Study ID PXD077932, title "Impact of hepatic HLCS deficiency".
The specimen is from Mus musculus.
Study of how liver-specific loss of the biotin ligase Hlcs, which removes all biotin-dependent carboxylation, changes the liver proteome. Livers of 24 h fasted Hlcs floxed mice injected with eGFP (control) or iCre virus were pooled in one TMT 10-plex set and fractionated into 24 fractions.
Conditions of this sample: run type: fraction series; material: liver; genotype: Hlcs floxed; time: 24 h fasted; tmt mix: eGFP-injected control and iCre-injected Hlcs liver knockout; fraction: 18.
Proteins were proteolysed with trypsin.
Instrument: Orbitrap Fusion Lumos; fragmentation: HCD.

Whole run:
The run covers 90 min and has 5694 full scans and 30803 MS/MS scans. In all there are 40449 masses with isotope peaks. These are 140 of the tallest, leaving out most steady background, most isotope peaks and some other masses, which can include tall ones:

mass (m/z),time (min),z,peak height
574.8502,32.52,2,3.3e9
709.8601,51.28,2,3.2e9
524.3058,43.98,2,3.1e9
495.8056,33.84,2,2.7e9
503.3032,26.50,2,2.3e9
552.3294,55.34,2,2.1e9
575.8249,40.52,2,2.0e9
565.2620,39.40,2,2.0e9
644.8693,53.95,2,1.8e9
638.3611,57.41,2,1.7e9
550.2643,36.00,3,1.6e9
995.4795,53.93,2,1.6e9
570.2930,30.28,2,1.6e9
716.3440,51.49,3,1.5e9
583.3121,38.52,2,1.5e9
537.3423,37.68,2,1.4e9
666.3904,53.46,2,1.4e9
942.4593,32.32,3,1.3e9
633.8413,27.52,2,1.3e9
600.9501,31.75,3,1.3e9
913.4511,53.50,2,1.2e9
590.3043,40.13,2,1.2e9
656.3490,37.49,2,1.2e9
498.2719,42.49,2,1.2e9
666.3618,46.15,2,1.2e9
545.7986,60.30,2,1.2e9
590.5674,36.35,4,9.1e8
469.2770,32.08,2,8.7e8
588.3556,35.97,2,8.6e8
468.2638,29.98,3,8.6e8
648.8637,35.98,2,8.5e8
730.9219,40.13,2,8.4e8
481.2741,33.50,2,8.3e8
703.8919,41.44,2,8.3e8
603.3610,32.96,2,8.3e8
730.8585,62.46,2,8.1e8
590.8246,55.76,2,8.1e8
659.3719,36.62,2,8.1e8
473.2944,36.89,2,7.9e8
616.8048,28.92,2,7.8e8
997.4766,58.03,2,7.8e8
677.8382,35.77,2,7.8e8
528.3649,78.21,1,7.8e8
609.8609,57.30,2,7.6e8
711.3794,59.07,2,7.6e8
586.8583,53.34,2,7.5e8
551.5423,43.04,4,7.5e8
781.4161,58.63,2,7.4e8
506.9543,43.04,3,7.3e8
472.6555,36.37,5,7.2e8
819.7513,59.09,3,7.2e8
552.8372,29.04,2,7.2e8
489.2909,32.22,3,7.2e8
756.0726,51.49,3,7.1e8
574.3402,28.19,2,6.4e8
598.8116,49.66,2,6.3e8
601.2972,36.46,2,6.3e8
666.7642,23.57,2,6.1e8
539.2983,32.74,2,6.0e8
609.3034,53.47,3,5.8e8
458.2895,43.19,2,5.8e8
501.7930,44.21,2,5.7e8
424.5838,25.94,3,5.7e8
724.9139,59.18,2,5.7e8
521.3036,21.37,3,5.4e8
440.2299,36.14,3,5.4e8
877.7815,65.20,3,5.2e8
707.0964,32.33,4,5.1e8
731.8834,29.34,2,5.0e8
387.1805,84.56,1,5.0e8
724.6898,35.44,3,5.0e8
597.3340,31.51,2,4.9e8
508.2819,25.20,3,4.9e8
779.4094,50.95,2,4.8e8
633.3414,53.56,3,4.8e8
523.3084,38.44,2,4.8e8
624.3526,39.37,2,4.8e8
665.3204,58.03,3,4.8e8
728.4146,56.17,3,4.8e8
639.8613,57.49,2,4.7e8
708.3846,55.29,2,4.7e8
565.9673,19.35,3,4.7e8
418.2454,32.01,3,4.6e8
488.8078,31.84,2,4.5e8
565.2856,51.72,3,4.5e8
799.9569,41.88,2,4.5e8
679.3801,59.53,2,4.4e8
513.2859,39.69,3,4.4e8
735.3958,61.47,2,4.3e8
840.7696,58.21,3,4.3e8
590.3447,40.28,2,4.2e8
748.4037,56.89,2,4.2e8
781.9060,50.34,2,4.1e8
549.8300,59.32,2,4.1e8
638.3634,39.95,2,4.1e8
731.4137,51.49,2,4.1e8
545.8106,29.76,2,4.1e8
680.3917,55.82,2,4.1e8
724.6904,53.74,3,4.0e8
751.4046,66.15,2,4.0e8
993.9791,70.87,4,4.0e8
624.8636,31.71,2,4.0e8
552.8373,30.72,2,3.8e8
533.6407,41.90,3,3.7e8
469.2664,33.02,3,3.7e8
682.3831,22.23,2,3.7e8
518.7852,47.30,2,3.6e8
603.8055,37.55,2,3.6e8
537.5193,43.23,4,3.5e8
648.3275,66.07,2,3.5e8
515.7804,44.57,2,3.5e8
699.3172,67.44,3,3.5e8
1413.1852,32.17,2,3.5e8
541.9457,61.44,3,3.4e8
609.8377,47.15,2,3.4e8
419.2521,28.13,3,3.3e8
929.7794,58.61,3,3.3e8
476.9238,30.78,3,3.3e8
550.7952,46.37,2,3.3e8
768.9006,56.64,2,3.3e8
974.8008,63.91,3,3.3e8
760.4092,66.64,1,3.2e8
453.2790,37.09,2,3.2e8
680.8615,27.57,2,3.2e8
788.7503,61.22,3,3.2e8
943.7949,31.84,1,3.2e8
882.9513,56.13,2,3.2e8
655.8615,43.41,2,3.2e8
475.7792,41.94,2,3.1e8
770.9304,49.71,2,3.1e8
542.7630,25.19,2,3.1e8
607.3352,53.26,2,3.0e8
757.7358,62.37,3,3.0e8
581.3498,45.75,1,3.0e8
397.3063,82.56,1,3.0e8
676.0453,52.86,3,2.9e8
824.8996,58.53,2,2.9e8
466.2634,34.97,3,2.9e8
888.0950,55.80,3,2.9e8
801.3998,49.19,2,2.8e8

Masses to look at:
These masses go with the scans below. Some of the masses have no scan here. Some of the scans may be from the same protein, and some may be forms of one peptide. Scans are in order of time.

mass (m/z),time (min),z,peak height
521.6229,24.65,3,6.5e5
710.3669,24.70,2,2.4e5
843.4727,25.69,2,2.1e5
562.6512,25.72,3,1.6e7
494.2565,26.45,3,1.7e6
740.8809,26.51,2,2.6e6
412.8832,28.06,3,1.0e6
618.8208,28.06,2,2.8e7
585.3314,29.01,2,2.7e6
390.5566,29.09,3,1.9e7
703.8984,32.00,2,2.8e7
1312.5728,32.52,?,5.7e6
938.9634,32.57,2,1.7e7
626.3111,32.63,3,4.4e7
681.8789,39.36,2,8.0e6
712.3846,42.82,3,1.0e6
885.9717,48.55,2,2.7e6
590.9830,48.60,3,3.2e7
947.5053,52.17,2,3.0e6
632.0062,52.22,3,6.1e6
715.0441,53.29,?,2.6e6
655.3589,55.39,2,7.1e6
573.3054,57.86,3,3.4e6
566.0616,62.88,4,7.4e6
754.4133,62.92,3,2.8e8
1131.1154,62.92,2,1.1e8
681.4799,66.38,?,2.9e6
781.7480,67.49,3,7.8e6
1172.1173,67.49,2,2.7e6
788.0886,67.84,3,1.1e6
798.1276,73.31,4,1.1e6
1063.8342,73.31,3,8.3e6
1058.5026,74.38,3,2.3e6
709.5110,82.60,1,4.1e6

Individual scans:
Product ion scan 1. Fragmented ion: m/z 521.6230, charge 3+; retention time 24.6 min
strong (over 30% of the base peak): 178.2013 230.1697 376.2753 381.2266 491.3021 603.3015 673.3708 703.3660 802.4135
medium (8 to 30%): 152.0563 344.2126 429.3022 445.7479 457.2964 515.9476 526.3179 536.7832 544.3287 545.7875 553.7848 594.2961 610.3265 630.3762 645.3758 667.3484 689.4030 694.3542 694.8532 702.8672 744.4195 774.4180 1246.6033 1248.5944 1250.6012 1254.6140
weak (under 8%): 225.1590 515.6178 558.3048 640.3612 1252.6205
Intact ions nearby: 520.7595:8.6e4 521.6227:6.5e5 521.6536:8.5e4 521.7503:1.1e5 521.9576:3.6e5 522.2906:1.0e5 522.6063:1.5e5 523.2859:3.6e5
Matched peaks:
376.2753,y(1)+ +K[+229.1629]
491.3021,y(2)+ +D
381.2266,y(4)++ +NR
445.7479,y(5)++ +E
553.7848,y(7)++ +SE
610.3265,y(8)++ +L
344.2126,b(1)+ +[+229.1629]-N
457.2964,b(2)+ +L
544.3287,b(3)+ +S
673.3708,b(4)+ +E
802.4135,b(5)+ +E
536.7832,b(7)++ +NR
594.2961,b(8)++ +D
630.3762,y(3)-NH3+
744.4195,y(4)-NH3+
526.3179,b(3)-H2O+
429.3022,a(2)+
645.3758,a(4)+
774.4180,a(5)+
515.6178,p-H2O+++
515.9476,p-NH3+++
230.1697,tag ion
Interpretation: [+229.1629]-NLSEENRDK[+229.1629] (0.99)

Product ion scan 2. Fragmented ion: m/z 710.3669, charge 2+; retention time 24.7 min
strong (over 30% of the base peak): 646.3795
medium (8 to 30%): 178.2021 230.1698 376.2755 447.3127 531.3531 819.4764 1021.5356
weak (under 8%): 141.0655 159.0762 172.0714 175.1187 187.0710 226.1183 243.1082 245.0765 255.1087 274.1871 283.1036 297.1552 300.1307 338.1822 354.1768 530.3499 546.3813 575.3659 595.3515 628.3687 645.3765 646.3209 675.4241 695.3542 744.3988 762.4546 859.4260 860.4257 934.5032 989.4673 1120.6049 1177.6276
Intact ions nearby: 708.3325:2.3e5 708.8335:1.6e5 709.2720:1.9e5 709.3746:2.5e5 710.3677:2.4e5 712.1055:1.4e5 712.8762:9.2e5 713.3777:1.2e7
Matched peaks:
376.2755,y(1)+ +K[+229.1629]
447.3127,y(2)+ +A
546.3813,y(3)+ +V
675.4241,y(4)+ +E
762.4546,y(5)+ +S
819.4764,y(6)+ +G
934.5032,y(7)+ +D
1021.5356,y(8)+ +S
1120.6049,y(9)+ +V
1177.6276,y(10)+ +G
172.0714,b(2)+ +GN
243.1082,b(3)+ +A
300.1307,b(4)+ +G
283.1036,b(4)-NH3+
230.1698,tag ion
Interpretation: GNAGVSDGSEVAK[+229.1629] (0.99)

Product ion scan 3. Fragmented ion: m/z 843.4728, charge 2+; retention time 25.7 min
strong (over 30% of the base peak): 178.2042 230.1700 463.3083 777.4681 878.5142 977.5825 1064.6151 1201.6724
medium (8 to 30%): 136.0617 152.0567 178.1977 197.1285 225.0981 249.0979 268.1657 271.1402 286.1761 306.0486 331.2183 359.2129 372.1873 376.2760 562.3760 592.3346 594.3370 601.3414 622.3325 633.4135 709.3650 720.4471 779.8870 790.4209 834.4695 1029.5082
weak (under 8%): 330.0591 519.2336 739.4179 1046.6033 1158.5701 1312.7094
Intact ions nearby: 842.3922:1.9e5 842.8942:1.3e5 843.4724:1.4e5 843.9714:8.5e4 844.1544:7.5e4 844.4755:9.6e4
Matched peaks:
376.2760,y(1)+ +K[+229.1629]
463.3083,y(2)+ +S
562.3760,y(3)+ +V
633.4135,y(4)+ +A
720.4471,y(5)+ +S
777.4681,y(6)+ +G
878.5142,y(7)+ +T
977.5825,y(8)+ +V
1064.6151,y(9)+ +S
1201.6724,y(10)+ +H
601.3414,y(10)++
286.1761,b(3)+ +ITA
622.3325,b(6)+ +AQH
709.3650,b(7)+ +S
1046.6033,y(9)-H2O+
592.3346,y(10)-H2O++
1312.7094,y(11)-NH3+
197.1285,b(2)-H2O+
268.1657,b(3)-H2O+
790.4209,b(8)-H2O+
594.3370,a(6)+
834.4695,p-H2O++
225.0981,internal-HS
271.1402,internal-AAQ
372.1873,internal-TAAQ
230.1700,tag ion
Interpretation: ITAAQHSVTGSAVSK[+229.1629] (0.99)

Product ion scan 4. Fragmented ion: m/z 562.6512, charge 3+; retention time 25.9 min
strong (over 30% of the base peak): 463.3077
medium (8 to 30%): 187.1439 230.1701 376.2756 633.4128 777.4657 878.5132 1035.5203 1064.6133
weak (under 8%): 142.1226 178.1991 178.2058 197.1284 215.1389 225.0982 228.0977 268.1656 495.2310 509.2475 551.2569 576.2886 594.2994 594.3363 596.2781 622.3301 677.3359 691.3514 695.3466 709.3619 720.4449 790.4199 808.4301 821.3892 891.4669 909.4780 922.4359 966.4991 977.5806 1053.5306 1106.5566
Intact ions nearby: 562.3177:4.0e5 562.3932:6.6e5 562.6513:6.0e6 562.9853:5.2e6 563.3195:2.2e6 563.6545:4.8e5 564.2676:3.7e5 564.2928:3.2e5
The same neutral mass as scan 3, at another charge and at about the same time. Shared peaks include that scan's y(1)+, y(2)+, y(4)+, y(5)+, y(6)+, y(7)+, y(8)+ and y(9)+.
Matched peaks:
376.2756,y(1)+ +K[+229.1629]
463.3077,y(2)+ +S
633.4128,y(4)+ +AV
720.4449,y(5)+ +S
777.4657,y(6)+ +G
878.5132,y(7)+ +T
977.5806,y(8)+ +V
1064.6133,y(9)+ +S
215.1389,b(2)+ +IT
622.3301,b(6)+
709.3619,b(7)+ +S
808.4301,b(8)+ +V
909.4780,b(9)+ +T
966.4991,b(10)+ +G
1053.5306,b(11)+ +S
197.1284,b(2)-H2O+
268.1656,b(3)-H2O+
691.3514,b(7)-H2O+
790.4199,b(8)-H2O+
891.4669,b(9)-H2O+
1035.5203,b(11)-H2O+
1106.5566,b(12)-H2O+
187.1439,a(2)+
594.3363,a(6)+
225.0982,internal-HS
230.1701,tag ion
Interpretation: ITAAQHSVTGSAVSK[+229.1629] (0.99)

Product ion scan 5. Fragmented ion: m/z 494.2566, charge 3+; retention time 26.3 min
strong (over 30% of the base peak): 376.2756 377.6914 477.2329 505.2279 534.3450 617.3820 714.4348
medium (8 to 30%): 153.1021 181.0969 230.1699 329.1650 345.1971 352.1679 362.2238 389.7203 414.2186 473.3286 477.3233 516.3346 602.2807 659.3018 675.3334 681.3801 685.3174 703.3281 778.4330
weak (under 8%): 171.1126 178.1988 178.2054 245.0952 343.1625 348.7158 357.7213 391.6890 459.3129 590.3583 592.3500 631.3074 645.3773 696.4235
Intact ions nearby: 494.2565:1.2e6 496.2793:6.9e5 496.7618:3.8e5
Matched peaks:
376.2756,y(1)+ +K[+229.1629]
477.3233,y(2)+ +T
534.3450,y(3)+ +G
681.3801,y(4)+ +M[+15.9949]
778.4330,y(5)+ +P
389.7203,y(5)++
345.1971,b(1)+ +[+229.1629]-D
505.2279,b(2)+ +C[+57.0215]
602.2807,b(3)+ +P
703.3281,b(4)+ +T
459.3129,y(2)-H2O+
516.3346,y(3)-H2O+
617.3820,y(4)-CH4SO+
714.4348,y(5)-CH4SO+
357.7213,y(5)-CH4SO++
685.3174,b(4)-H2O+
477.2329,a(2)+
675.3334,a(4)+
245.0952,internal-PM[+15.9949]
230.1699,tag ion
Interpretation: [+229.1629]-DC[+57.0215]PTPM[+15.9949]GTK[+229.1629] (0.99)

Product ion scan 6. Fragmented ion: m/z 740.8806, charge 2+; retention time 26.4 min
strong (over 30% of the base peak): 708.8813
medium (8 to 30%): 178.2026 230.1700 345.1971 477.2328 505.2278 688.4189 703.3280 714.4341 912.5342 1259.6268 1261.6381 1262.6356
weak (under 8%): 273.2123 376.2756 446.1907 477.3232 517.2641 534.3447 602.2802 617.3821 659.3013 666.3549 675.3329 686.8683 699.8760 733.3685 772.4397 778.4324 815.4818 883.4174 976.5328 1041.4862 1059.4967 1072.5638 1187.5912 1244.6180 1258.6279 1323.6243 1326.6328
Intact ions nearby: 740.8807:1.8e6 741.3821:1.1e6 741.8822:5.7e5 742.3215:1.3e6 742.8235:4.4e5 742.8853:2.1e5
The same neutral mass as scan 5, in a different charge state and at about the same time. Recurring here: scan 5's b(1)+, b(2)+, b(3)+, b(4)+, y(1)+, y(2)+, y(3)+ and y(5)+.
Matched peaks:
376.2756,y(1)+ +K[+229.1629]
477.3232,y(2)+ +T
534.3447,y(3)+ +G
778.4324,y(5)+ +PM[+15.9949]
976.5328,y(7)+ +PT
345.1971,b(1)+ +[+229.1629]-D
505.2278,b(2)+ +C[+57.0215]
602.2802,b(3)+ +P
703.3280,b(4)+ +T
617.3821,y(4)-CH4SO+
714.4341,y(5)-CH4SO+
815.4818,y(6)-CH4SO+
912.5342,y(7)-CH4SO+
1072.5638,y(8)-CH4SO+
883.4174,b(6)-CH4SO+
1041.4862,b(8)-CH4SO+
477.2328,a(2)+
675.3329,a(4)+
708.8813,p-CH4SO++
230.1700,tag ion
Interpretation: [+229.1629]-DC[+57.0215]PTPM[+15.9949]GTK[+229.1629] (0.99)

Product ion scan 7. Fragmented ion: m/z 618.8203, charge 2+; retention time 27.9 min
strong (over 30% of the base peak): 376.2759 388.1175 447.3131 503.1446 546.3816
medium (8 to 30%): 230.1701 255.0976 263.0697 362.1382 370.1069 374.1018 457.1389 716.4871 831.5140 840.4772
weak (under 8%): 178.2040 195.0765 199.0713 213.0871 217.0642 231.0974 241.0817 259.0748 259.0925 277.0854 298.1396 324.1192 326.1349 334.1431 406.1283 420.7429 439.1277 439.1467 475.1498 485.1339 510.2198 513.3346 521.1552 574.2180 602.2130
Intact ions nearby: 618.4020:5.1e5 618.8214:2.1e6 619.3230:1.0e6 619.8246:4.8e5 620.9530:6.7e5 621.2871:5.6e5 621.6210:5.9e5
Matched peaks:
376.2759,y(1)+ +K[+229.1629]
447.3131,y(2)+ +A
546.3816,y(3)+ +V
716.4871,y(5)+ +VA
831.5140,y(6)+ +D
259.0925,b(2)+ +EE
406.1283,b(3)+ +M[+15.9949]
521.1552,b(4)+ +D
241.0817,b(2)-H2O+
388.1175,b(3)-H2O+
503.1446,b(4)-H2O+
602.2130,b(5)-H2O+
231.0974,a(2)+
259.0748,internal-EM[+15.9949]-H2O
263.0697,internal-M[+15.9949]D
277.0854,internal-EM[+15.9949]
362.1382,internal-M[+15.9949]DV
230.1701,tag ion
Interpretation: EEM[+15.9949]DVAVAK[+229.1629] (0.99)

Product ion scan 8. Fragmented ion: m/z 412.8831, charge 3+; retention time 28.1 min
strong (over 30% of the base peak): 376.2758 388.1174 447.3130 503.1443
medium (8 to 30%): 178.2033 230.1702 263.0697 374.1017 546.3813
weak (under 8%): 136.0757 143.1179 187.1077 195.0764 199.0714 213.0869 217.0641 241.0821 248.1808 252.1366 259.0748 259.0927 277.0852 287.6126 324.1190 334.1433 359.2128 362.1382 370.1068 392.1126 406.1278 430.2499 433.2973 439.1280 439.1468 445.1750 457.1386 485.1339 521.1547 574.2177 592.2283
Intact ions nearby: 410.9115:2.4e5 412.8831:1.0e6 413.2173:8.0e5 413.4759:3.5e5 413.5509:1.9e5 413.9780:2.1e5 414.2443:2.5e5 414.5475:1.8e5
Same neutral mass as scan 7, in a different charge state and at about the same time. Recurring here: that scan's b(2)+, b(3)+, b(4)+, y(1)+, y(2)+ and y(3)+.
Matched peaks:
376.2758,y(1)+ +K[+229.1629]
447.3130,y(2)+ +A
546.3813,y(3)+ +V
259.0927,b(2)+ +EE
406.1278,b(3)+ +M[+15.9949]
521.1547,b(4)+ +D
241.0821,b(2)-H2O+
388.1174,b(3)-H2O+
503.1443,b(4)-H2O+
259.0748,internal-EM[+15.9949]-H2O
263.0697,internal-M[+15.9949]D
277.0852,internal-EM[+15.9949]
362.1382,internal-M[+15.9949]DV
374.1017,internal-EM[+15.9949]D-H2O
392.1126,internal-EM[+15.9949]D
230.1702,tag ion
Interpretation: EEM[+15.9949]DVAVAK[+229.1629] (0.99)

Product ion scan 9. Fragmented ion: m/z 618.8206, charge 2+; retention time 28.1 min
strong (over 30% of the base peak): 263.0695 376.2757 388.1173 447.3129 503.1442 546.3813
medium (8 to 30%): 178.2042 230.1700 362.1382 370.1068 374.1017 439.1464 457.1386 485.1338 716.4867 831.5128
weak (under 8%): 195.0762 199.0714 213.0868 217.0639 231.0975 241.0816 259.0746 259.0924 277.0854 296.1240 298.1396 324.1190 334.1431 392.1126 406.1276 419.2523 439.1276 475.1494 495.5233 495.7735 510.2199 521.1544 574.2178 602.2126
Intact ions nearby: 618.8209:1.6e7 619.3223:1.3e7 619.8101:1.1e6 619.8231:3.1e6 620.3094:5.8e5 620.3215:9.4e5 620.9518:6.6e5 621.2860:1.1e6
Same precursor as scan 7 and at about the same time. The peaks in common include that scan's b(2)+, b(3)+, b(4)+, y(1)+, y(2)+, y(3)+, y(5)+ and y(6)+.
Matched peaks:
376.2757,y(1)+ +K[+229.1629]
447.3129,y(2)+ +A
546.3813,y(3)+ +V
716.4867,y(5)+ +VA
831.5128,y(6)+ +D
259.0924,b(2)+ +EE
406.1276,b(3)+ +M[+15.9949]
521.1544,b(4)+ +D
241.0816,b(2)-H2O+
388.1173,b(3)-H2O+
503.1442,b(4)-H2O+
602.2126,b(5)-H2O+
231.0975,a(2)+
259.0746,internal-EM[+15.9949]-H2O
263.0695,internal-M[+15.9949]D
277.0854,internal-EM[+15.9949]
362.1382,internal-M[+15.9949]DV
374.1017,internal-EM[+15.9949]D-H2O
392.1126,internal-EM[+15.9949]D
230.1700,tag ion
Interpretation: EEM[+15.9949]DVAVAK[+229.1629] (0.99)

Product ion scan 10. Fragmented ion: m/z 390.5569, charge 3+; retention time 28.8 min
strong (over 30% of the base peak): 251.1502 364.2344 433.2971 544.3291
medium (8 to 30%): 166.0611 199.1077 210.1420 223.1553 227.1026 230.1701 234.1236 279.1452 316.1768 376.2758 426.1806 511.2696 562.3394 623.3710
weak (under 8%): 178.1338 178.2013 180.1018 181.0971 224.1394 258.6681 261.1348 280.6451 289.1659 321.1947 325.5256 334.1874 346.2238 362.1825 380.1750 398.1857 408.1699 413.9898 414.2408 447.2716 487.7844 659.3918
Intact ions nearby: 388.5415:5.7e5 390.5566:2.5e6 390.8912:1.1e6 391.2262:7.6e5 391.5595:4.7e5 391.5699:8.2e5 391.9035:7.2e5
Matched peaks:
376.2758,y(1)+ +K[+229.1629]
433.2971,y(2)+ +G
562.3394,y(3)+ +E
659.3918,y(4)+ +P
251.1502,b(2)+ +LH
364.2344,b(3)+ +L
511.2696,b(4)+ +M[+15.9949]
544.3291,y(3)-H2O+
321.1947,y(4)-H2O++
346.2238,b(3)-H2O+
447.2716,b(4)-CH4SO+
223.1553,a(2)+
199.1077,internal-PE-CO
227.1026,internal-PE
398.1857,internal-HLM[+15.9949]
230.1701,tag ion
Interpretation: LHLM[+15.9949]PEGK[+229.1629] (0.99)

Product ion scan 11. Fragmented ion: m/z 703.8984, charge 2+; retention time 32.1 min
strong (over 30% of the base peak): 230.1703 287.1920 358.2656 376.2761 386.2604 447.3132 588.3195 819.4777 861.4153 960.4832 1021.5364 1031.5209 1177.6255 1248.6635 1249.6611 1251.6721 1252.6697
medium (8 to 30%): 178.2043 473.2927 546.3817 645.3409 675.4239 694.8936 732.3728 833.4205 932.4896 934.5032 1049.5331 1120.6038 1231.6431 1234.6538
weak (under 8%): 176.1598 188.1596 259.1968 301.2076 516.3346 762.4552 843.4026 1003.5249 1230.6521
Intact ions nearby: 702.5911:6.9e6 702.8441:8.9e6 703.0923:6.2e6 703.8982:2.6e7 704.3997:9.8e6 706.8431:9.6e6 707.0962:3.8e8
Compared with scan 2, the neutral mass is about 12.94 Da lighter. Recurring here: scan 2's y(2)+, y(3)+, y(4)+, y(5)+, y(6)+, y(7)+, y(8)+ and y(9)+. Moved by the same mass: that scan's b(4)+ to 287.1920 (b(1)+ here).
Matched peaks:
376.2761,y(1)+ +K[+229.1629]
447.3132,y(2)+ +A
546.3817,y(3)+ +V
675.4239,y(4)+ +E
762.4552,y(5)+ +S
819.4777,y(6)+ +G
934.5032,y(7)+ +D
1021.5364,y(8)+ +S
1120.6038,y(9)+ +V
287.1920,b(1)+ +[+229.1629]-G
386.2604,b(2)+ +V
473.2927,b(3)+ +S
588.3195,b(4)+ +D
645.3409,b(5)+ +G
732.3728,b(6)+ +S
861.4153,b(7)+ +E
960.4832,b(8)+ +V
1031.5209,b(9)+ +A
1003.5249,y(8)-H2O+
843.4026,b(7)-H2O+
259.1968,a(1)+
358.2656,a(2)+
833.4205,a(7)+
932.4896,a(8)+
694.8936,p-H2O++
230.1703,tag ion
Interpretation: [+229.1629]-GVSDGSEVAK[+229.1629] (0.99)

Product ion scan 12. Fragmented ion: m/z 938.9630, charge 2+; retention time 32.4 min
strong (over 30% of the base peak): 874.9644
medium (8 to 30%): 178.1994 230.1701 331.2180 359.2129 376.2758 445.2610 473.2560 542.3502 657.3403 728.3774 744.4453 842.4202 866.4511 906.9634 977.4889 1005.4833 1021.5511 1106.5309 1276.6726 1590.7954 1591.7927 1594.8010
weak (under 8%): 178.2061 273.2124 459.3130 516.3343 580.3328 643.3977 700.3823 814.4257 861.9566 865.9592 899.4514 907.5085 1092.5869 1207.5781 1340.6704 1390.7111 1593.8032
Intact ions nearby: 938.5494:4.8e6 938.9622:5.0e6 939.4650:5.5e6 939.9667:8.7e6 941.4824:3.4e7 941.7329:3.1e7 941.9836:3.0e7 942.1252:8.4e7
Matched peaks:
376.2758,y(1)+ +K[+229.1629]
359.2129,b(1)+ +[+229.1629]-E
473.2560,b(2)+ +N
657.3403,b(4)+ +PS
728.3774,b(5)+ +A
842.4202,b(6)+ +N
1005.4833,b(7)+ +Y
1106.5309,b(8)+ +T
1207.5781,b(9)+ +T
459.3130,y(2)-CH4SO+
1340.6704,y(10)-CH4SO+
331.2180,a(1)+
445.2610,a(2)+
700.3823,a(5)+
814.4257,a(6)+
977.4889,a(7)+
906.9634,p-CH4SO++
230.1701,tag ion
Interpretation: [+229.1629]-ENPSANYTTM[+15.9949]M[+15.9949]K[+229.1629] (0.99)

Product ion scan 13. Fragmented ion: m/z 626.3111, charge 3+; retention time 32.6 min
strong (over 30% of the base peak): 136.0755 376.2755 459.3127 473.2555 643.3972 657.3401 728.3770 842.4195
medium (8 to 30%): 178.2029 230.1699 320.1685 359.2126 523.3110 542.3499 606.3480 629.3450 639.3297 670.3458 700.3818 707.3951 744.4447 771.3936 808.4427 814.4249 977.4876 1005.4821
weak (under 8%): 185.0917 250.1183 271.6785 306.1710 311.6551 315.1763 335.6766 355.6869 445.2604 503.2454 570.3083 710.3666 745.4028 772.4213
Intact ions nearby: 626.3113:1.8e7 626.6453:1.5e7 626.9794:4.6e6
The same neutral mass as scan 12, at another charge and at about the same time. Recurring here: scan 12's b(1)+, b(2)+, b(4)+, b(5)+, b(6)+, b(7)+ and y(1)+.
Matched peaks:
376.2755,y(1)+ +K[+229.1629]
523.3110,y(2)+ +M[+15.9949]
670.3458,y(3)+ +M[+15.9949]
335.6766,y(3)++
771.3936,y(4)+ +T
359.2126,b(1)+ +[+229.1629]-E
473.2555,b(2)+ +N
570.3083,b(3)+ +P
657.3401,b(4)+ +S
728.3770,b(5)+ +A
842.4195,b(6)+ +N
1005.4821,b(7)+ +Y
459.3127,y(2)-CH4SO+
606.3480,y(3)-CH4SO+
707.3951,y(4)-CH4SO+
808.4427,y(5)-CH4SO+
639.3297,b(4)-H2O+
710.3666,b(5)-H2O+
445.2604,a(2)+
629.3450,a(4)+
700.3818,a(5)+
814.4249,a(6)+
977.4876,a(7)+
185.0917,internal-PS
136.0755,Imm-Y
230.1699,tag ion
Interpretation: [+229.1629]-ENPSANYTTM[+15.9949]M[+15.9949]K[+229.1629] (0.99)

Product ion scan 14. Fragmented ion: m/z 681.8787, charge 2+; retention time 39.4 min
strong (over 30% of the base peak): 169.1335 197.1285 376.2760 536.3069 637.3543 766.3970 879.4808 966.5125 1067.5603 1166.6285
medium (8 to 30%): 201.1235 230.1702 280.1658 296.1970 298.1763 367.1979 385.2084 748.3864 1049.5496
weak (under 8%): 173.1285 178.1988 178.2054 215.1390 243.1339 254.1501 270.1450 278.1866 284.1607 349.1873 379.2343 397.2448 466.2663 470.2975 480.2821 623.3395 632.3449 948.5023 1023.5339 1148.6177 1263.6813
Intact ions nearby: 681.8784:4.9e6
Matched peaks:
376.2760,y(1)+ +K[+229.1629]
536.3069,y(2)+ +C[+57.0215]
637.3543,y(3)+ +T
766.3970,y(4)+ +E
879.4808,y(5)+ +L
966.5125,y(6)+ +S
1067.5603,y(7)+ +T
1166.6285,y(8)+ +V
1263.6813,y(9)+ +P
632.3449,y(9)++
197.1285,b(2)+ +VP
296.1970,b(3)+ +V
397.2448,b(4)+ +T
748.3864,y(4)-H2O+
948.5023,y(6)-H2O+
1049.5496,y(7)-H2O+
1148.6177,y(8)-H2O+
623.3395,y(9)-H2O++
278.1866,b(3)-H2O+
379.2343,b(4)-H2O+
466.2663,b(5)-H2O+
169.1335,a(2)+
173.1285,internal-VT-CO
201.1235,internal-VT
215.1390,internal-LE-CO
243.1339,internal-LE
280.1658,internal-PVT-H2O
298.1763,internal-PVT
385.2084,internal-PVTS
230.1702,tag ion
Interpretation: VPVTSLETC[+57.0215]K[+229.1629] (0.99)

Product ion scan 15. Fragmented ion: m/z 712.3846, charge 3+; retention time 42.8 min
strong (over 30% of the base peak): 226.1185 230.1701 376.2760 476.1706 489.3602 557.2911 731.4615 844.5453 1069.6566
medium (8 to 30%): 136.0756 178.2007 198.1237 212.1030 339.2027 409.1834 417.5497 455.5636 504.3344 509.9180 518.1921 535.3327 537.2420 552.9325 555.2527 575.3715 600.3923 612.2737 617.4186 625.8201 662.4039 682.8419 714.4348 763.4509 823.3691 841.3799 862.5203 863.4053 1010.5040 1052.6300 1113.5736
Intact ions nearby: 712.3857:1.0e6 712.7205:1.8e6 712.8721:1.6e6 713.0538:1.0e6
Matched peaks:
376.2760,y(1)+ +K[+229.1629]
489.3602,y(2)+ +L
617.4186,y(3)+ +Q
731.4615,y(4)+ +N
844.5453,y(5)+ +L
1069.6566,y(7)+ +PQ
535.3327,y(7)++
555.2527,b(8)+
612.2737,b(9)+ +G
841.3799,b(11)+ +TQ
600.3923,y(3)-NH3+
714.4348,y(4)-NH3+
1052.6300,y(7)-NH3+
212.1030,b(3)-H2O+
537.2420,b(8)-H2O+
823.3691,b(11)-H2O+
198.1237,internal-QP-CO
226.1185,internal-QP
339.2027,internal-PQL
230.1701,tag ion
Interpretation: ASAGPGGGGTQPQPQLNQLK[+229.1629] (0.90)

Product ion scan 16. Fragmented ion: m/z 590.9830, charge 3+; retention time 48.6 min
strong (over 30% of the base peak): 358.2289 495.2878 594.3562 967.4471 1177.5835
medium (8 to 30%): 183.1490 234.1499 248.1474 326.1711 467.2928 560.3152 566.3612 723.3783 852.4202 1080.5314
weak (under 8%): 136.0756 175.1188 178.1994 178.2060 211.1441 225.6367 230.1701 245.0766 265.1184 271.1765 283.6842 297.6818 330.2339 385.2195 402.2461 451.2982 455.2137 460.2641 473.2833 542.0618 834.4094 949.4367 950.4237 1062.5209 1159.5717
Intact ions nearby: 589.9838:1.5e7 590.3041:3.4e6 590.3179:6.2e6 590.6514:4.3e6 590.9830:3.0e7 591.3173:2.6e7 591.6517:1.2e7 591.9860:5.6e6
Matched peaks:
175.1188,y(1)+ +R
402.2461,y(3)+ +NL
473.2833,y(4)+ +A
560.3152,y(5)+ +S
723.3783,y(6)+ +Y
852.4202,y(7)+ +E
967.4471,y(8)+ +D
1080.5314,y(9)+ +L
1177.5835,y(10)+ +P
358.2289,b(1)+ +[+229.1629]-Q
495.2878,b(2)+ +H
248.1474,b(2)++
594.3562,b(3)+ +V
297.6818,b(3)++
460.2641,b(6)++ +PLD
271.1765,y(2)-NH3+
385.2195,y(3)-NH3+
834.4094,y(7)-H2O+
949.4367,y(8)-H2O+
950.4237,y(8)-NH3+
1062.5209,y(9)-H2O+
1159.5717,y(10)-H2O+
330.2339,a(1)+
467.2928,a(2)+
566.3612,a(3)+
183.1490,internal-PL-CO
211.1441,internal-PL
245.0766,internal-DE
326.1711,internal-PLD
455.2137,internal-PLDE
136.0756,Imm-Y
230.1701,tag ion
Interpretation: [+229.1629]-QHVPLDEYSANLR (0.99)

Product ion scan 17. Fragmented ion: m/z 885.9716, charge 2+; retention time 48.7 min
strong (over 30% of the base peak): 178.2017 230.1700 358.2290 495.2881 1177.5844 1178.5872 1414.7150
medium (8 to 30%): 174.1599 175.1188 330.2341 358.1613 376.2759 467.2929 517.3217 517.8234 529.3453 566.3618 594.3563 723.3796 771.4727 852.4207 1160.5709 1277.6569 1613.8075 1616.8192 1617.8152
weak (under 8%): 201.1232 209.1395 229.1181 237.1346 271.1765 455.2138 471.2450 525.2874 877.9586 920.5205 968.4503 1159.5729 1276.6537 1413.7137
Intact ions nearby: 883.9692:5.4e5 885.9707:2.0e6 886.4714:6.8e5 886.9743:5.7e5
Same neutral mass as scan 16, in a different charge state and at about the same time. Shared peaks include that scan's b(1)+, b(2)+, b(3)+, y(1)+, y(6)+, y(7)+ and y(10)+.
Matched peaks:
175.1188,y(1)+ +R
723.3796,y(6)+
852.4207,y(7)+ +E
1177.5844,y(10)+ +PLD
1276.6537,y(11)+ +V
1413.7137,y(12)+ +H
358.2290,b(1)+ +[+229.1629]-Q
495.2881,b(2)+ +H
594.3563,b(3)+ +V
271.1765,y(2)-NH3+
1159.5729,y(10)-H2O+
330.2341,a(1)+
467.2929,a(2)+
566.3618,a(3)+
201.1232,internal-LD-CO
209.1395,internal-HV-CO
229.1181,internal-LD
237.1346,internal-HV
358.1613,internal-LDE
455.2138,internal-PLDE
230.1700,tag ion
Interpretation: [+229.1629]-QHVPLDEYSANLR (0.99)

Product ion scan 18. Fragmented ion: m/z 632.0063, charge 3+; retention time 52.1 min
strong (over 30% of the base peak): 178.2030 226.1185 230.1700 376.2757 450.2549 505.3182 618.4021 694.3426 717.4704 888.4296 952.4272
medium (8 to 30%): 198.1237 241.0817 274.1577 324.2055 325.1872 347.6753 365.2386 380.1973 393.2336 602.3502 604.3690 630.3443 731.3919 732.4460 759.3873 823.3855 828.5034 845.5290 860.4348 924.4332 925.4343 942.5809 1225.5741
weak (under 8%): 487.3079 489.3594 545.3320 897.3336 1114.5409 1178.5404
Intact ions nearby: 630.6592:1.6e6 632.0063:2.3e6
Matched peaks:
376.2757,y(1)+ +K[+229.1629]
505.3182,y(2)+ +E
618.4021,y(3)+ +I
717.4704,y(4)+ +V
845.5290,y(5)+ +Q
942.5809,y(6)+ +P
393.2336,b(1)+ +[+229.1629]-Y
450.2549,b(2)+ +G
694.3426,b(4)+ +PM[+15.9949]
823.3855,b(5)+ +E
952.4272,b(6)+ +E
487.3079,y(2)-H2O+
828.5034,y(5)-NH3+
630.3443,b(4)-CH4SO+
759.3873,b(5)-CH4SO+
888.4296,b(6)-CH4SO+
365.2386,a(1)+
924.4332,a(6)+
198.1237,internal-PQ-CO
226.1185,internal-PQ
325.1872,internal-PQV
230.1700,tag ion
Interpretation: [+229.1629]-YGPM[+15.9949]EEPQVIEK[+229.1629] (0.99)

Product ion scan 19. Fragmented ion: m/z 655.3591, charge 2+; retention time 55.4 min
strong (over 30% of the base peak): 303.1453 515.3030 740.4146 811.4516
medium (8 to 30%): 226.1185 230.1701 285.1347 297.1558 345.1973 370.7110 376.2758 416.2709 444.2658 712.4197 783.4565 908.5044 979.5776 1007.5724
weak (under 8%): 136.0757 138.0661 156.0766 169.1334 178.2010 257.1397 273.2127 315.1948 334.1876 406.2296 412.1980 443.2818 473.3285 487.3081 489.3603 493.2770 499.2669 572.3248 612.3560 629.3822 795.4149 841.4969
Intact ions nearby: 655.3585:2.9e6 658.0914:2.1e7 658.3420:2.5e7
Matched peaks:
303.1453,y(2)+ +HF
499.2669,y(4)+ +PV
795.4149,y(7)+ +PQA
345.1973,b(1)+ +[+229.1629]-D
444.2658,b(2)+ +V
515.3030,b(3)+ +A
612.3560,b(4)+ +P
740.4146,b(5)+ +Q
811.4516,b(6)+ +A
908.5044,b(7)+ +P
1007.5724,b(8)+ +V
285.1347,y(2)-H2O+
416.2709,a(2)+
487.3081,a(3)+
712.4197,a(5)+
783.4565,a(6)+
979.5776,a(8)+
226.1185,internal-PQ
297.1558,internal-APQ
334.1876,internal-PVH
493.2770,internal-PQAPV
230.1701,tag ion
Interpretation: [+229.1629]-DVAPQAPVHF (0.99)

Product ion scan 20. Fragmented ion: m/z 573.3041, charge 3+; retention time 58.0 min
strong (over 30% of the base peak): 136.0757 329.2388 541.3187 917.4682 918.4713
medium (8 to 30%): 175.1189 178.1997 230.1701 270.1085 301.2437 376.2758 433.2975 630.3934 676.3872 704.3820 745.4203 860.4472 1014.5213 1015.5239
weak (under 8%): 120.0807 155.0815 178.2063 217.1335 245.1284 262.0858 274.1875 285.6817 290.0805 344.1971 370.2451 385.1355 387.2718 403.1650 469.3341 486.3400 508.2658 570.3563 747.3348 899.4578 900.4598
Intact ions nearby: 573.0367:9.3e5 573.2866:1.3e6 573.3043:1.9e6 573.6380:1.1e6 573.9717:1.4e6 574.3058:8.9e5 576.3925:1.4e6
Matched peaks:
175.1189,y(1)+ +R
274.1875,y(2)+ +V
387.2718,y(3)+ +L
486.3400,y(4)+ +V
630.3934,y(6)+ +GS
745.4203,y(7)+ +D
860.4472,y(8)+ +D
917.4682,y(9)+ +G
1014.5213,y(10)+ +P
329.2388,b(1)+ +[+229.1629]-V
541.3187,b(3)+ +PD
704.3820,b(4)+ +Y
370.2451,y(3)-NH3+
899.4578,y(9)-H2O+
301.2437,a(1)+
676.3872,a(4)+
155.0815,internal-PG
270.1085,internal-PGD
385.1355,internal-PGDD
136.0757,Imm-Y
230.1701,tag ion
Interpretation: [+229.1629]-VPDYPGDDGSVLVR (0.99)

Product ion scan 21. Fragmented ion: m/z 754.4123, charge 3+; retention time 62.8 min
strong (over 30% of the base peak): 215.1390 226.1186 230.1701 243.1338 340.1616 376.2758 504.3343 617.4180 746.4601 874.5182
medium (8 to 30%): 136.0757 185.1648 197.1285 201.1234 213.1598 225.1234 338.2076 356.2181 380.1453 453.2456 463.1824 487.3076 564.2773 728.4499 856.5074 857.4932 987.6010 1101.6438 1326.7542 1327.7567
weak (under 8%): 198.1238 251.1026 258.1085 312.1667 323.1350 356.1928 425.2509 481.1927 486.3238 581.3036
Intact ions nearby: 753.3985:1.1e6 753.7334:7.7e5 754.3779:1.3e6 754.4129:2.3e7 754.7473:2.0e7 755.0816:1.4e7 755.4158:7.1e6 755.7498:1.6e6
Matched peaks:
376.2758,y(1)+ +K[+229.1629]
504.3343,y(2)+ +Q
617.4180,y(3)+ +L
746.4601,y(4)+ +E
874.5182,y(5)+ +Q
987.6010,y(6)+ +L
1101.6438,y(7)+ +N
1326.7542,y(9)+ +PQ
243.1338,b(2)+ +EI
356.2181,b(3)+ +I
486.3238,y(2)-H2O+
487.3076,y(2)-NH3+
728.4499,y(4)-H2O+
856.5074,y(5)-H2O+
857.4932,y(5)-NH3+
225.1234,b(2)-H2O+
338.2076,b(3)-H2O+
215.1390,a(2)+
185.1648,internal-IV-CO
198.1238,internal-PQ-CO
201.1234,internal-VT
213.1598,internal-IV
226.1186,internal-PQ
258.1085,internal-QE
340.1616,internal-PQN
356.1928,internal-QNL
380.1453,internal-TDY
453.2456,internal-PQNL
481.1927,internal-TDYT
581.3036,internal-PQNLQ
136.0757,Imm-Y
230.1701,tag ion
1327.7567,y(9)+ 13C
Interpretation: EIIVTDYTPQNLQELQK[+229.1629] (0.99)

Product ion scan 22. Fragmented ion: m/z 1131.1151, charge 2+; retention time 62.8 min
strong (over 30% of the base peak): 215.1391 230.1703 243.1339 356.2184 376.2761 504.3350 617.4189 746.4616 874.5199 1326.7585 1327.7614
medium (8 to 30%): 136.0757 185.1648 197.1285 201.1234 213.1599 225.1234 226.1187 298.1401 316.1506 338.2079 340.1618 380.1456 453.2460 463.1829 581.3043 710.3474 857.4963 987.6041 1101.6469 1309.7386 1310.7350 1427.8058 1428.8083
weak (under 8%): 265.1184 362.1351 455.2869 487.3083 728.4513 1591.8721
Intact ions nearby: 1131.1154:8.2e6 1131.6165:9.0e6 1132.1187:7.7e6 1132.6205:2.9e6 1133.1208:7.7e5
Same neutral mass as scan 21, in a different charge state and at about the same time. Shared peaks include that scan's y(1)+, y(2)+, y(3)+, y(4)+, y(5)+, y(6)+, y(7)+ and y(9)+.
Matched peaks:
376.2761,y(1)+ +K[+229.1629]
504.3350,y(2)+ +Q
617.4189,y(3)+ +L
746.4616,y(4)+ +E
874.5199,y(5)+ +Q
987.6041,y(6)+ +L
1101.6469,y(7)+ +N
1326.7585,y(9)+ +PQ
1427.8058,y(10)+ +T
243.1339,b(2)+ +EI
356.2184,b(3)+ +I
455.2869,b(4)+ +V
487.3083,y(2)-NH3+
728.4513,y(4)-H2O+
857.4963,y(5)-NH3+
1309.7386,y(9)-NH3+
225.1234,b(2)-H2O+
338.2079,b(3)-H2O+
215.1391,a(2)+
185.1648,internal-IV-CO
201.1234,internal-VT
213.1599,internal-IV
226.1187,internal-PQ
265.1184,internal-YT
298.1401,internal-VTD-H2O
316.1506,internal-VTD
340.1618,internal-PQN
362.1351,internal-TDY-H2O
380.1456,internal-TDY
453.2460,internal-PQNL
581.3043,internal-PQNLQ
710.3474,internal-PQNLQE
136.0757,Imm-Y
230.1703,tag ion
1310.7350,y(9)-NH3+ 13C
1327.7614,y(9)+ 13C
1428.8083,y(10)+ 13C
Interpretation: EIIVTDYTPQNLQELQK[+229.1629] (0.99)

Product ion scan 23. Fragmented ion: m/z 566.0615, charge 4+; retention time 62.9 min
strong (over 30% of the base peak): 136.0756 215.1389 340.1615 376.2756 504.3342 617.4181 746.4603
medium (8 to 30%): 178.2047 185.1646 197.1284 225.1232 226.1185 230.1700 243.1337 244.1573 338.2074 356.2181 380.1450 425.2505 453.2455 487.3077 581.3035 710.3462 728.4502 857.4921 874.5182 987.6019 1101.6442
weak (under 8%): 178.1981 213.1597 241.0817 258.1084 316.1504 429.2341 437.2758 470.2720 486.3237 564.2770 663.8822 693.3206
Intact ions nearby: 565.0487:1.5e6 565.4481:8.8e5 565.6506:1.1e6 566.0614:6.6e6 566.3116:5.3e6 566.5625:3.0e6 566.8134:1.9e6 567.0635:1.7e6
Same neutral mass as scan 22, at another charge and at about the same time. Recurring here: scan 22's b(3)+, y(1)+, y(2)+, y(3)+, y(4)+, y(5)+, y(6)+ and y(7)+.
Matched peaks:
376.2756,y(1)+ +K[+229.1629]
504.3342,y(2)+ +Q
617.4181,y(3)+ +L
746.4603,y(4)+ +E
874.5182,y(5)+ +Q
987.6019,y(6)+ +L
1101.6442,y(7)+ +N
663.8822,y(9)++ +PQ
243.1337,b(2)+ +EI
356.2181,b(3)+ +I
486.3237,y(2)-H2O+
487.3077,y(2)-NH3+
244.1573,y(2)-NH3++
728.4502,y(4)-H2O+
857.4921,y(5)-NH3+
225.1232,b(2)-H2O+
338.2074,b(3)-H2O+
437.2758,b(4)-H2O+
215.1389,a(2)+
185.1646,internal-IV-CO
213.1597,internal-IV
226.1185,internal-PQ
258.1084,internal-QE
316.1504,internal-VTD
340.1615,internal-PQN
380.1450,internal-TDY
429.2341,internal-IVTD
453.2455,internal-PQNL
581.3035,internal-PQNLQ
710.3462,internal-PQNLQE
136.0756,Imm-Y
230.1700,tag ion
Interpretation: EIIVTDYTPQNLQELQK[+229.1629] (0.99)

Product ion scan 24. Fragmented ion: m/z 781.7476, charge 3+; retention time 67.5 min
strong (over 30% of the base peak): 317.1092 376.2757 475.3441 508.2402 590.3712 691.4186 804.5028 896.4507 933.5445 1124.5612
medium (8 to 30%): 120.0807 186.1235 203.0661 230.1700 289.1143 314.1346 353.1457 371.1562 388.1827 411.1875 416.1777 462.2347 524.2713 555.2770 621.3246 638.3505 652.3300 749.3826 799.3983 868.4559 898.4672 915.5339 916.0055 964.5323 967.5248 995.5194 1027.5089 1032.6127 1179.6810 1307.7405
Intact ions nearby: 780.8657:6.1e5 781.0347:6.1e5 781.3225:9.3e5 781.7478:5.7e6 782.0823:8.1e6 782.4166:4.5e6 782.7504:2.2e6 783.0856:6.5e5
Matched peaks:
376.2757,y(1)+ +K[+229.1629]
475.3441,y(2)+ +V
590.3712,y(3)+ +D
691.4186,y(4)+ +T
804.5028,y(5)+ +L
933.5445,y(6)+ +E
1032.6127,y(7)+ +V
1179.6810,y(8)+ +F
1307.7405,y(9)+ +Q
916.0055,y(14)++
964.5323,y(15)++ +P
203.0661,b(2)+ +SD
317.1092,b(3)+ +N
416.1777,b(4)+ +V
915.5339,y(6)-H2O+
289.1143,a(3)+
388.1827,a(4)+
314.1346,internal-PTD
411.1875,internal-PPTD
508.2402,internal-PPPTD
524.2713,internal-PPTDL
555.2770,internal-PTDLQ
621.3246,internal-PPPTDL
652.3300,internal-PPTDLQ
120.0807,Imm-F
230.1700,tag ion
Interpretation: SDNVPPPTDLQFVELTDVK[+229.1629] (0.99)

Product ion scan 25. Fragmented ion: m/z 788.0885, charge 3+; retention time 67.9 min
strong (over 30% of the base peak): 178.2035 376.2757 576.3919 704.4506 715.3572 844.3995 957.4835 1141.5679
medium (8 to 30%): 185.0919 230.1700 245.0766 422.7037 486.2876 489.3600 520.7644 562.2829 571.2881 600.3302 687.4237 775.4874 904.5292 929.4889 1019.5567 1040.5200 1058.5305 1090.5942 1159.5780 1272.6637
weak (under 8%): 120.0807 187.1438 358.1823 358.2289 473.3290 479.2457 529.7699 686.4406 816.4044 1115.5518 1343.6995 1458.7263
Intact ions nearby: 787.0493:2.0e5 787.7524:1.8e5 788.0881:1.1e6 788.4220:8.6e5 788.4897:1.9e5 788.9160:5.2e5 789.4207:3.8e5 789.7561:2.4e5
Matched peaks:
376.2757,y(1)+ +K[+229.1629]
489.3600,y(2)+ +L
576.3919,y(3)+ +S
704.4506,y(4)+ +Q
775.4874,y(5)+ +A
904.5292,y(6)+ +E
1019.5567,y(7)+ +D
1090.5942,y(8)+ +A
358.2289,b(1)+ +[+229.1629]-Q
486.2876,b(2)+ +Q
600.3302,b(3)+ +N
715.3572,b(4)+ +D
844.3995,b(5)+ +E
957.4835,b(6)+ +L
1058.5305,b(7)+ +T
1159.5780,b(8)+ +T
1272.6637,b(9)+ +L
1343.6995,b(10)+ +A
1458.7263,b(11)+ +D
686.4406,y(4)-H2O+
687.4237,y(4)-NH3+
1040.5200,b(7)-H2O+
1141.5679,b(8)-H2O+
816.4044,a(5)+
929.4889,a(6)+
245.0766,internal-DE
230.1700,tag ion
Interpretation: [+229.1629]-QQNDELTTLADEAQSLK[+229.1629] (0.99)

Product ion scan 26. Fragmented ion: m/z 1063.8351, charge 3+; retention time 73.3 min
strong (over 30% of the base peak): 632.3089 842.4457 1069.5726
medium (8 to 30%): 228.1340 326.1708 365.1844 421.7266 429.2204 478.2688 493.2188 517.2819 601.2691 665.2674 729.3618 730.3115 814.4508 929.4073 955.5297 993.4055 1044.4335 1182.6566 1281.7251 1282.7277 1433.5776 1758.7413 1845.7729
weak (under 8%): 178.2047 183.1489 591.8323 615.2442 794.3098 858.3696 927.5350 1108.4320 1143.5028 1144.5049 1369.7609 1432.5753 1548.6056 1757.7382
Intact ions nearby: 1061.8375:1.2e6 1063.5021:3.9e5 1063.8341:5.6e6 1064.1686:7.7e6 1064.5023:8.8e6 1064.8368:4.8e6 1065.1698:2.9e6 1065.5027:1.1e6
Matched peaks:
493.2188,y(4)+
665.2674,y(6)+ +GD
794.3098,y(7)+ +E
993.4055,y(9)+ +AQ
1108.4320,y(10)+ +D
517.2819,b(3)+ +[+229.1629]-ASE
632.3089,b(4)+ +D
729.3618,b(5)+ +P
842.4457,b(6)+ +L
955.5297,b(7)+ +L
1069.5726,b(8)+ +N
1182.6566,b(9)+ +L
1281.7251,b(10)+ +V
429.2204,y(4)-CH4SO+
601.2691,y(6)-CH4SO+
730.3115,y(7)-CH4SO+
858.3696,y(8)-CH4SO+
929.4073,y(9)-CH4SO+
1044.4335,y(10)-CH4SO+
1143.5028,y(11)-CH4SO+
1432.5753,y(13)-CH4SO+
1757.7382,y(16)-CH4SO+
814.4508,a(6)+
927.5350,a(7)+
228.1340,internal-LN
326.1708,internal-DPL
615.2442,internal-PLDC[+57.0215]E
1144.5049,y(11)-CH4SO+ 13C
1282.7277,b(10)+ 13C
1433.5776,y(13)-CH4SO+ 13C
Interpretation: [+229.1629]-ASEDPLLNLVSPLDC[+57.0215]EVDAQEGDNM[+15.9949]GR (0.99)

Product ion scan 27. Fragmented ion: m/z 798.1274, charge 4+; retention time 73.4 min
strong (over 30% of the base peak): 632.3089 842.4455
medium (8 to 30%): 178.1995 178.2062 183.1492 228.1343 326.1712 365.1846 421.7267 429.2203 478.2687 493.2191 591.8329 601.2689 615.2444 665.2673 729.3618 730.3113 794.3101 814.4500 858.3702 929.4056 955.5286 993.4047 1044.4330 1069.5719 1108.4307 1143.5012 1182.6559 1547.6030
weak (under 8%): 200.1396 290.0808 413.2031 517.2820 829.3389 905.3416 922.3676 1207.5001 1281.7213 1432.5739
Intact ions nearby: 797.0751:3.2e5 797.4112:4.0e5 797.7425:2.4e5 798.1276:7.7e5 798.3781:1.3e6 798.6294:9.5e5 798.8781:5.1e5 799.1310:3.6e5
The same neutral mass as scan 26, in a different charge state and at about the same time. Recurring here: scan 26's b(8)+, b(9)+, b(10)+, y(4)+, y(6)+, y(7)+, y(9)+ and y(10)+.
Matched peaks:
493.2191,y(4)+
665.2673,y(6)+ +GD
794.3101,y(7)+ +E
922.3676,y(8)+ +Q
993.4047,y(9)+ +A
1108.4307,y(10)+ +D
1207.5001,y(11)+ +V
517.2820,b(3)+ +[+229.1629]-ASE
632.3089,b(4)+ +D
729.3618,b(5)+ +P
842.4455,b(6)+ +L
955.5286,b(7)+ +L
1069.5719,b(8)+ +N
1182.6559,b(9)+ +L
1281.7213,b(10)+ +V
429.2203,y(4)-CH4SO+
601.2689,y(6)-CH4SO+
730.3113,y(7)-CH4SO+
858.3702,y(8)-CH4SO+
905.3416,y(8)-NH3+
929.4056,y(9)-CH4SO+
1044.4330,y(10)-CH4SO+
1143.5012,y(11)-CH4SO+
1432.5739,y(13)-CH4SO+
1547.6030,y(14)-CH4SO+
814.4500,a(6)+
200.1396,internal-LN-CO
228.1343,internal-LN
290.0808,internal-C[+57.0215]E
326.1712,internal-DPL
413.2031,internal-SPLD
615.2444,internal-PLDC[+57.0215]E
Interpretation: [+229.1629]-ASEDPLLNLVSPLDC[+57.0215]EVDAQEGDNM[+15.9949]GR (0.99)

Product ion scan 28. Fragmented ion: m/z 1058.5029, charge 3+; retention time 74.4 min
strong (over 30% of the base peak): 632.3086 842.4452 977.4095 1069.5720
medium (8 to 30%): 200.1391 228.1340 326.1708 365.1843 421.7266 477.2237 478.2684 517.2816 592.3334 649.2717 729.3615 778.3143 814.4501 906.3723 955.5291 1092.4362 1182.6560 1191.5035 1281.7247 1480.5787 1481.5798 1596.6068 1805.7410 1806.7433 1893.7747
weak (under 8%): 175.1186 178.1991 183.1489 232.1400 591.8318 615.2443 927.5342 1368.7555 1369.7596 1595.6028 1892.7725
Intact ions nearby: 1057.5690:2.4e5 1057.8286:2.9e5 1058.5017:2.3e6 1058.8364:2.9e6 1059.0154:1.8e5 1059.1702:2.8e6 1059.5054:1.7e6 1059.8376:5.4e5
Compared with scan 27, this peptide measures about 15.99 Da lighter. Recurring here: scan 27's b(3)+, b(4)+, b(5)+, b(6)+, b(7)+, b(8)+, b(9)+ and b(10)+. Shifted by that mass: scan 27's y(4)+ to 477.2237, y(6)+ to 649.2717, y(7)+ to 778.3143, y(8)+ to 906.3723, y(9)+ to 977.4095.
Matched peaks:
175.1186,y(1)+ +R
232.1400,y(2)+ +G
477.2237,y(4)+ +NM
649.2717,y(6)+ +GD
778.3143,y(7)+ +E
906.3723,y(8)+ +Q
977.4095,y(9)+ +A
1092.4362,y(10)+ +D
1191.5035,y(11)+ +V
1480.5787,y(13)+ +C[+57.0215]E
1595.6028,y(14)+ +D
1805.7410,y(16)+ +PL
1892.7725,y(17)+ +S
517.2816,b(3)+ +[+229.1629]-ASE
632.3086,b(4)+ +D
729.3615,b(5)+ +P
842.4452,b(6)+ +L
955.5291,b(7)+ +L
1069.5720,b(8)+ +N
1182.6560,b(9)+ +L
1281.7247,b(10)+ +V
1368.7555,b(11)+ +S
814.4501,a(6)+
927.5342,a(7)+
200.1391,internal-LN-CO
228.1340,internal-LN
326.1708,internal-DPL
615.2443,internal-PLDC[+57.0215]E
1369.7596,b(11)+ 13C
1481.5798,y(13)+ 13C
1596.6068,y(14)+ 13C
1806.7433,y(16)+ 13C
1893.7747,y(17)+ 13C
Interpretation: [+229.1629]-ASEDPLLNLVSPLDC[+57.0215]EVDAQEGDNMGR (0.99)

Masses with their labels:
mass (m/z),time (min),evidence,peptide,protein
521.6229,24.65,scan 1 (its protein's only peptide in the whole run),[+229.1629]-NLSEENRDK[+229.1629],Ghdc (rests on one peptide)
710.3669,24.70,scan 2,GNAGVSDGSEVAK[+229.1629],Hint2
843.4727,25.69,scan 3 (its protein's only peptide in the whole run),ITAAQHSVTGSAVSK[+229.1629],Picalm (rests on one peptide)
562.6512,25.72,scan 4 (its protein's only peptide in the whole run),ITAAQHSVTGSAVSK[+229.1629],Picalm (rests on one peptide)
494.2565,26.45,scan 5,[+229.1629]-DC[+57.0215]PTPM[+15.9949]GTK[+229.1629],Ptgs1
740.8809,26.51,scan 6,[+229.1629]-DC[+57.0215]PTPM[+15.9949]GTK[+229.1629],Ptgs1
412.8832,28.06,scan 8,EEM[+15.9949]DVAVAK[+229.1629],Coasy
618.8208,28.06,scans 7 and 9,EEM[+15.9949]DVAVAK[+229.1629],Coasy
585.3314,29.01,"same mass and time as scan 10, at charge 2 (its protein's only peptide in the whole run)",LHLM[+15.9949]PEGK[+229.1629],Bphl (rests on one peptide)
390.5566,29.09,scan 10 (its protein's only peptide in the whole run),LHLM[+15.9949]PEGK[+229.1629],Bphl (rests on one peptide)
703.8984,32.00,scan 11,[+229.1629]-GVSDGSEVAK[+229.1629],Hint2
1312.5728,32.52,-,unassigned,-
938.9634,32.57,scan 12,[+229.1629]-ENPSANYTTM[+15.9949]M[+15.9949]K[+229.1629],Sult1d1
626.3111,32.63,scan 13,[+229.1629]-ENPSANYTTM[+15.9949]M[+15.9949]K[+229.1629],Sult1d1
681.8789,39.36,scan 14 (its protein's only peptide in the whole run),VPVTSLETC[+57.0215]K[+229.1629],C1s1 (or a close relative) (rests on one peptide)
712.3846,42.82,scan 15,ASAGPGGGGTQPQPQLNQLK[+229.1629],Ddx6
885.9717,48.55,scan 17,[+229.1629]-QHVPLDEYSANLR,Iah1
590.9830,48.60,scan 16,[+229.1629]-QHVPLDEYSANLR,Iah1
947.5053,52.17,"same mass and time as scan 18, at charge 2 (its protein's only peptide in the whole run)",[+229.1629]-YGPM[+15.9949]EEPQVIEK[+229.1629],Gpx4 (rests on one peptide)
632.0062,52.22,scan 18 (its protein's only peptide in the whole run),[+229.1629]-YGPM[+15.9949]EEPQVIEK[+229.1629],Gpx4 (rests on one peptide)
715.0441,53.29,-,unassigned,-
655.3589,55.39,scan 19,[+229.1629]-DVAPQAPVHF,Hint2
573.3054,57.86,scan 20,[+229.1629]-VPDYPGDDGSVLVR,Ptgs1
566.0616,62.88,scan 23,EIIVTDYTPQNLQELQK[+229.1629],Inmt
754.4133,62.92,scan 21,EIIVTDYTPQNLQELQK[+229.1629],Inmt
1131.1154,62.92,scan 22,EIIVTDYTPQNLQELQK[+229.1629],Inmt
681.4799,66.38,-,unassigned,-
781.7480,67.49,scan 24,SDNVPPPTDLQFVELTDVK[+229.1629],Fn1
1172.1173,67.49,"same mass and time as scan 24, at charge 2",SDNVPPPTDLQFVELTDVK[+229.1629],Fn1
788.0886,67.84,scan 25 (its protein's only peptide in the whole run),[+229.1629]-QQNDELTTLADEAQSLK[+229.1629],Hook3 (rests on one peptide)
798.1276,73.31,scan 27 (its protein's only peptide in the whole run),[+229.1629]-ASEDPLLNLVSPLDC[+57.0215]EVDAQEGDNM[+15.9949]GR,Npepl1 (rests on one peptide)
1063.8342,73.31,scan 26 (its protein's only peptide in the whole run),[+229.1629]-ASEDPLLNLVSPLDC[+57.0215]EVDAQEGDNM[+15.9949]GR,Npepl1 (rests on one peptide)
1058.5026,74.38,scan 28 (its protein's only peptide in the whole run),[+229.1629]-ASEDPLLNLVSPLDC[+57.0215]EVDAQEGDNMGR,Npepl1 (rests on one peptide)
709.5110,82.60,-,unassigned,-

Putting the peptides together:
- Scans 2, 11 and 19: 3 peptides of Adenosine 5'-monophosphoramidase HINT2 (Hint2, Q9D0S9). These scans cover residues 30-42 and 80-89 of its 163 residues.
- Scans 5, 6 and 20: 2 peptides of Prostaglandin G/H synthase 1 (Ptgs1, P22437). These scans cover residues 160-168 and 584-597 of its 602 residues.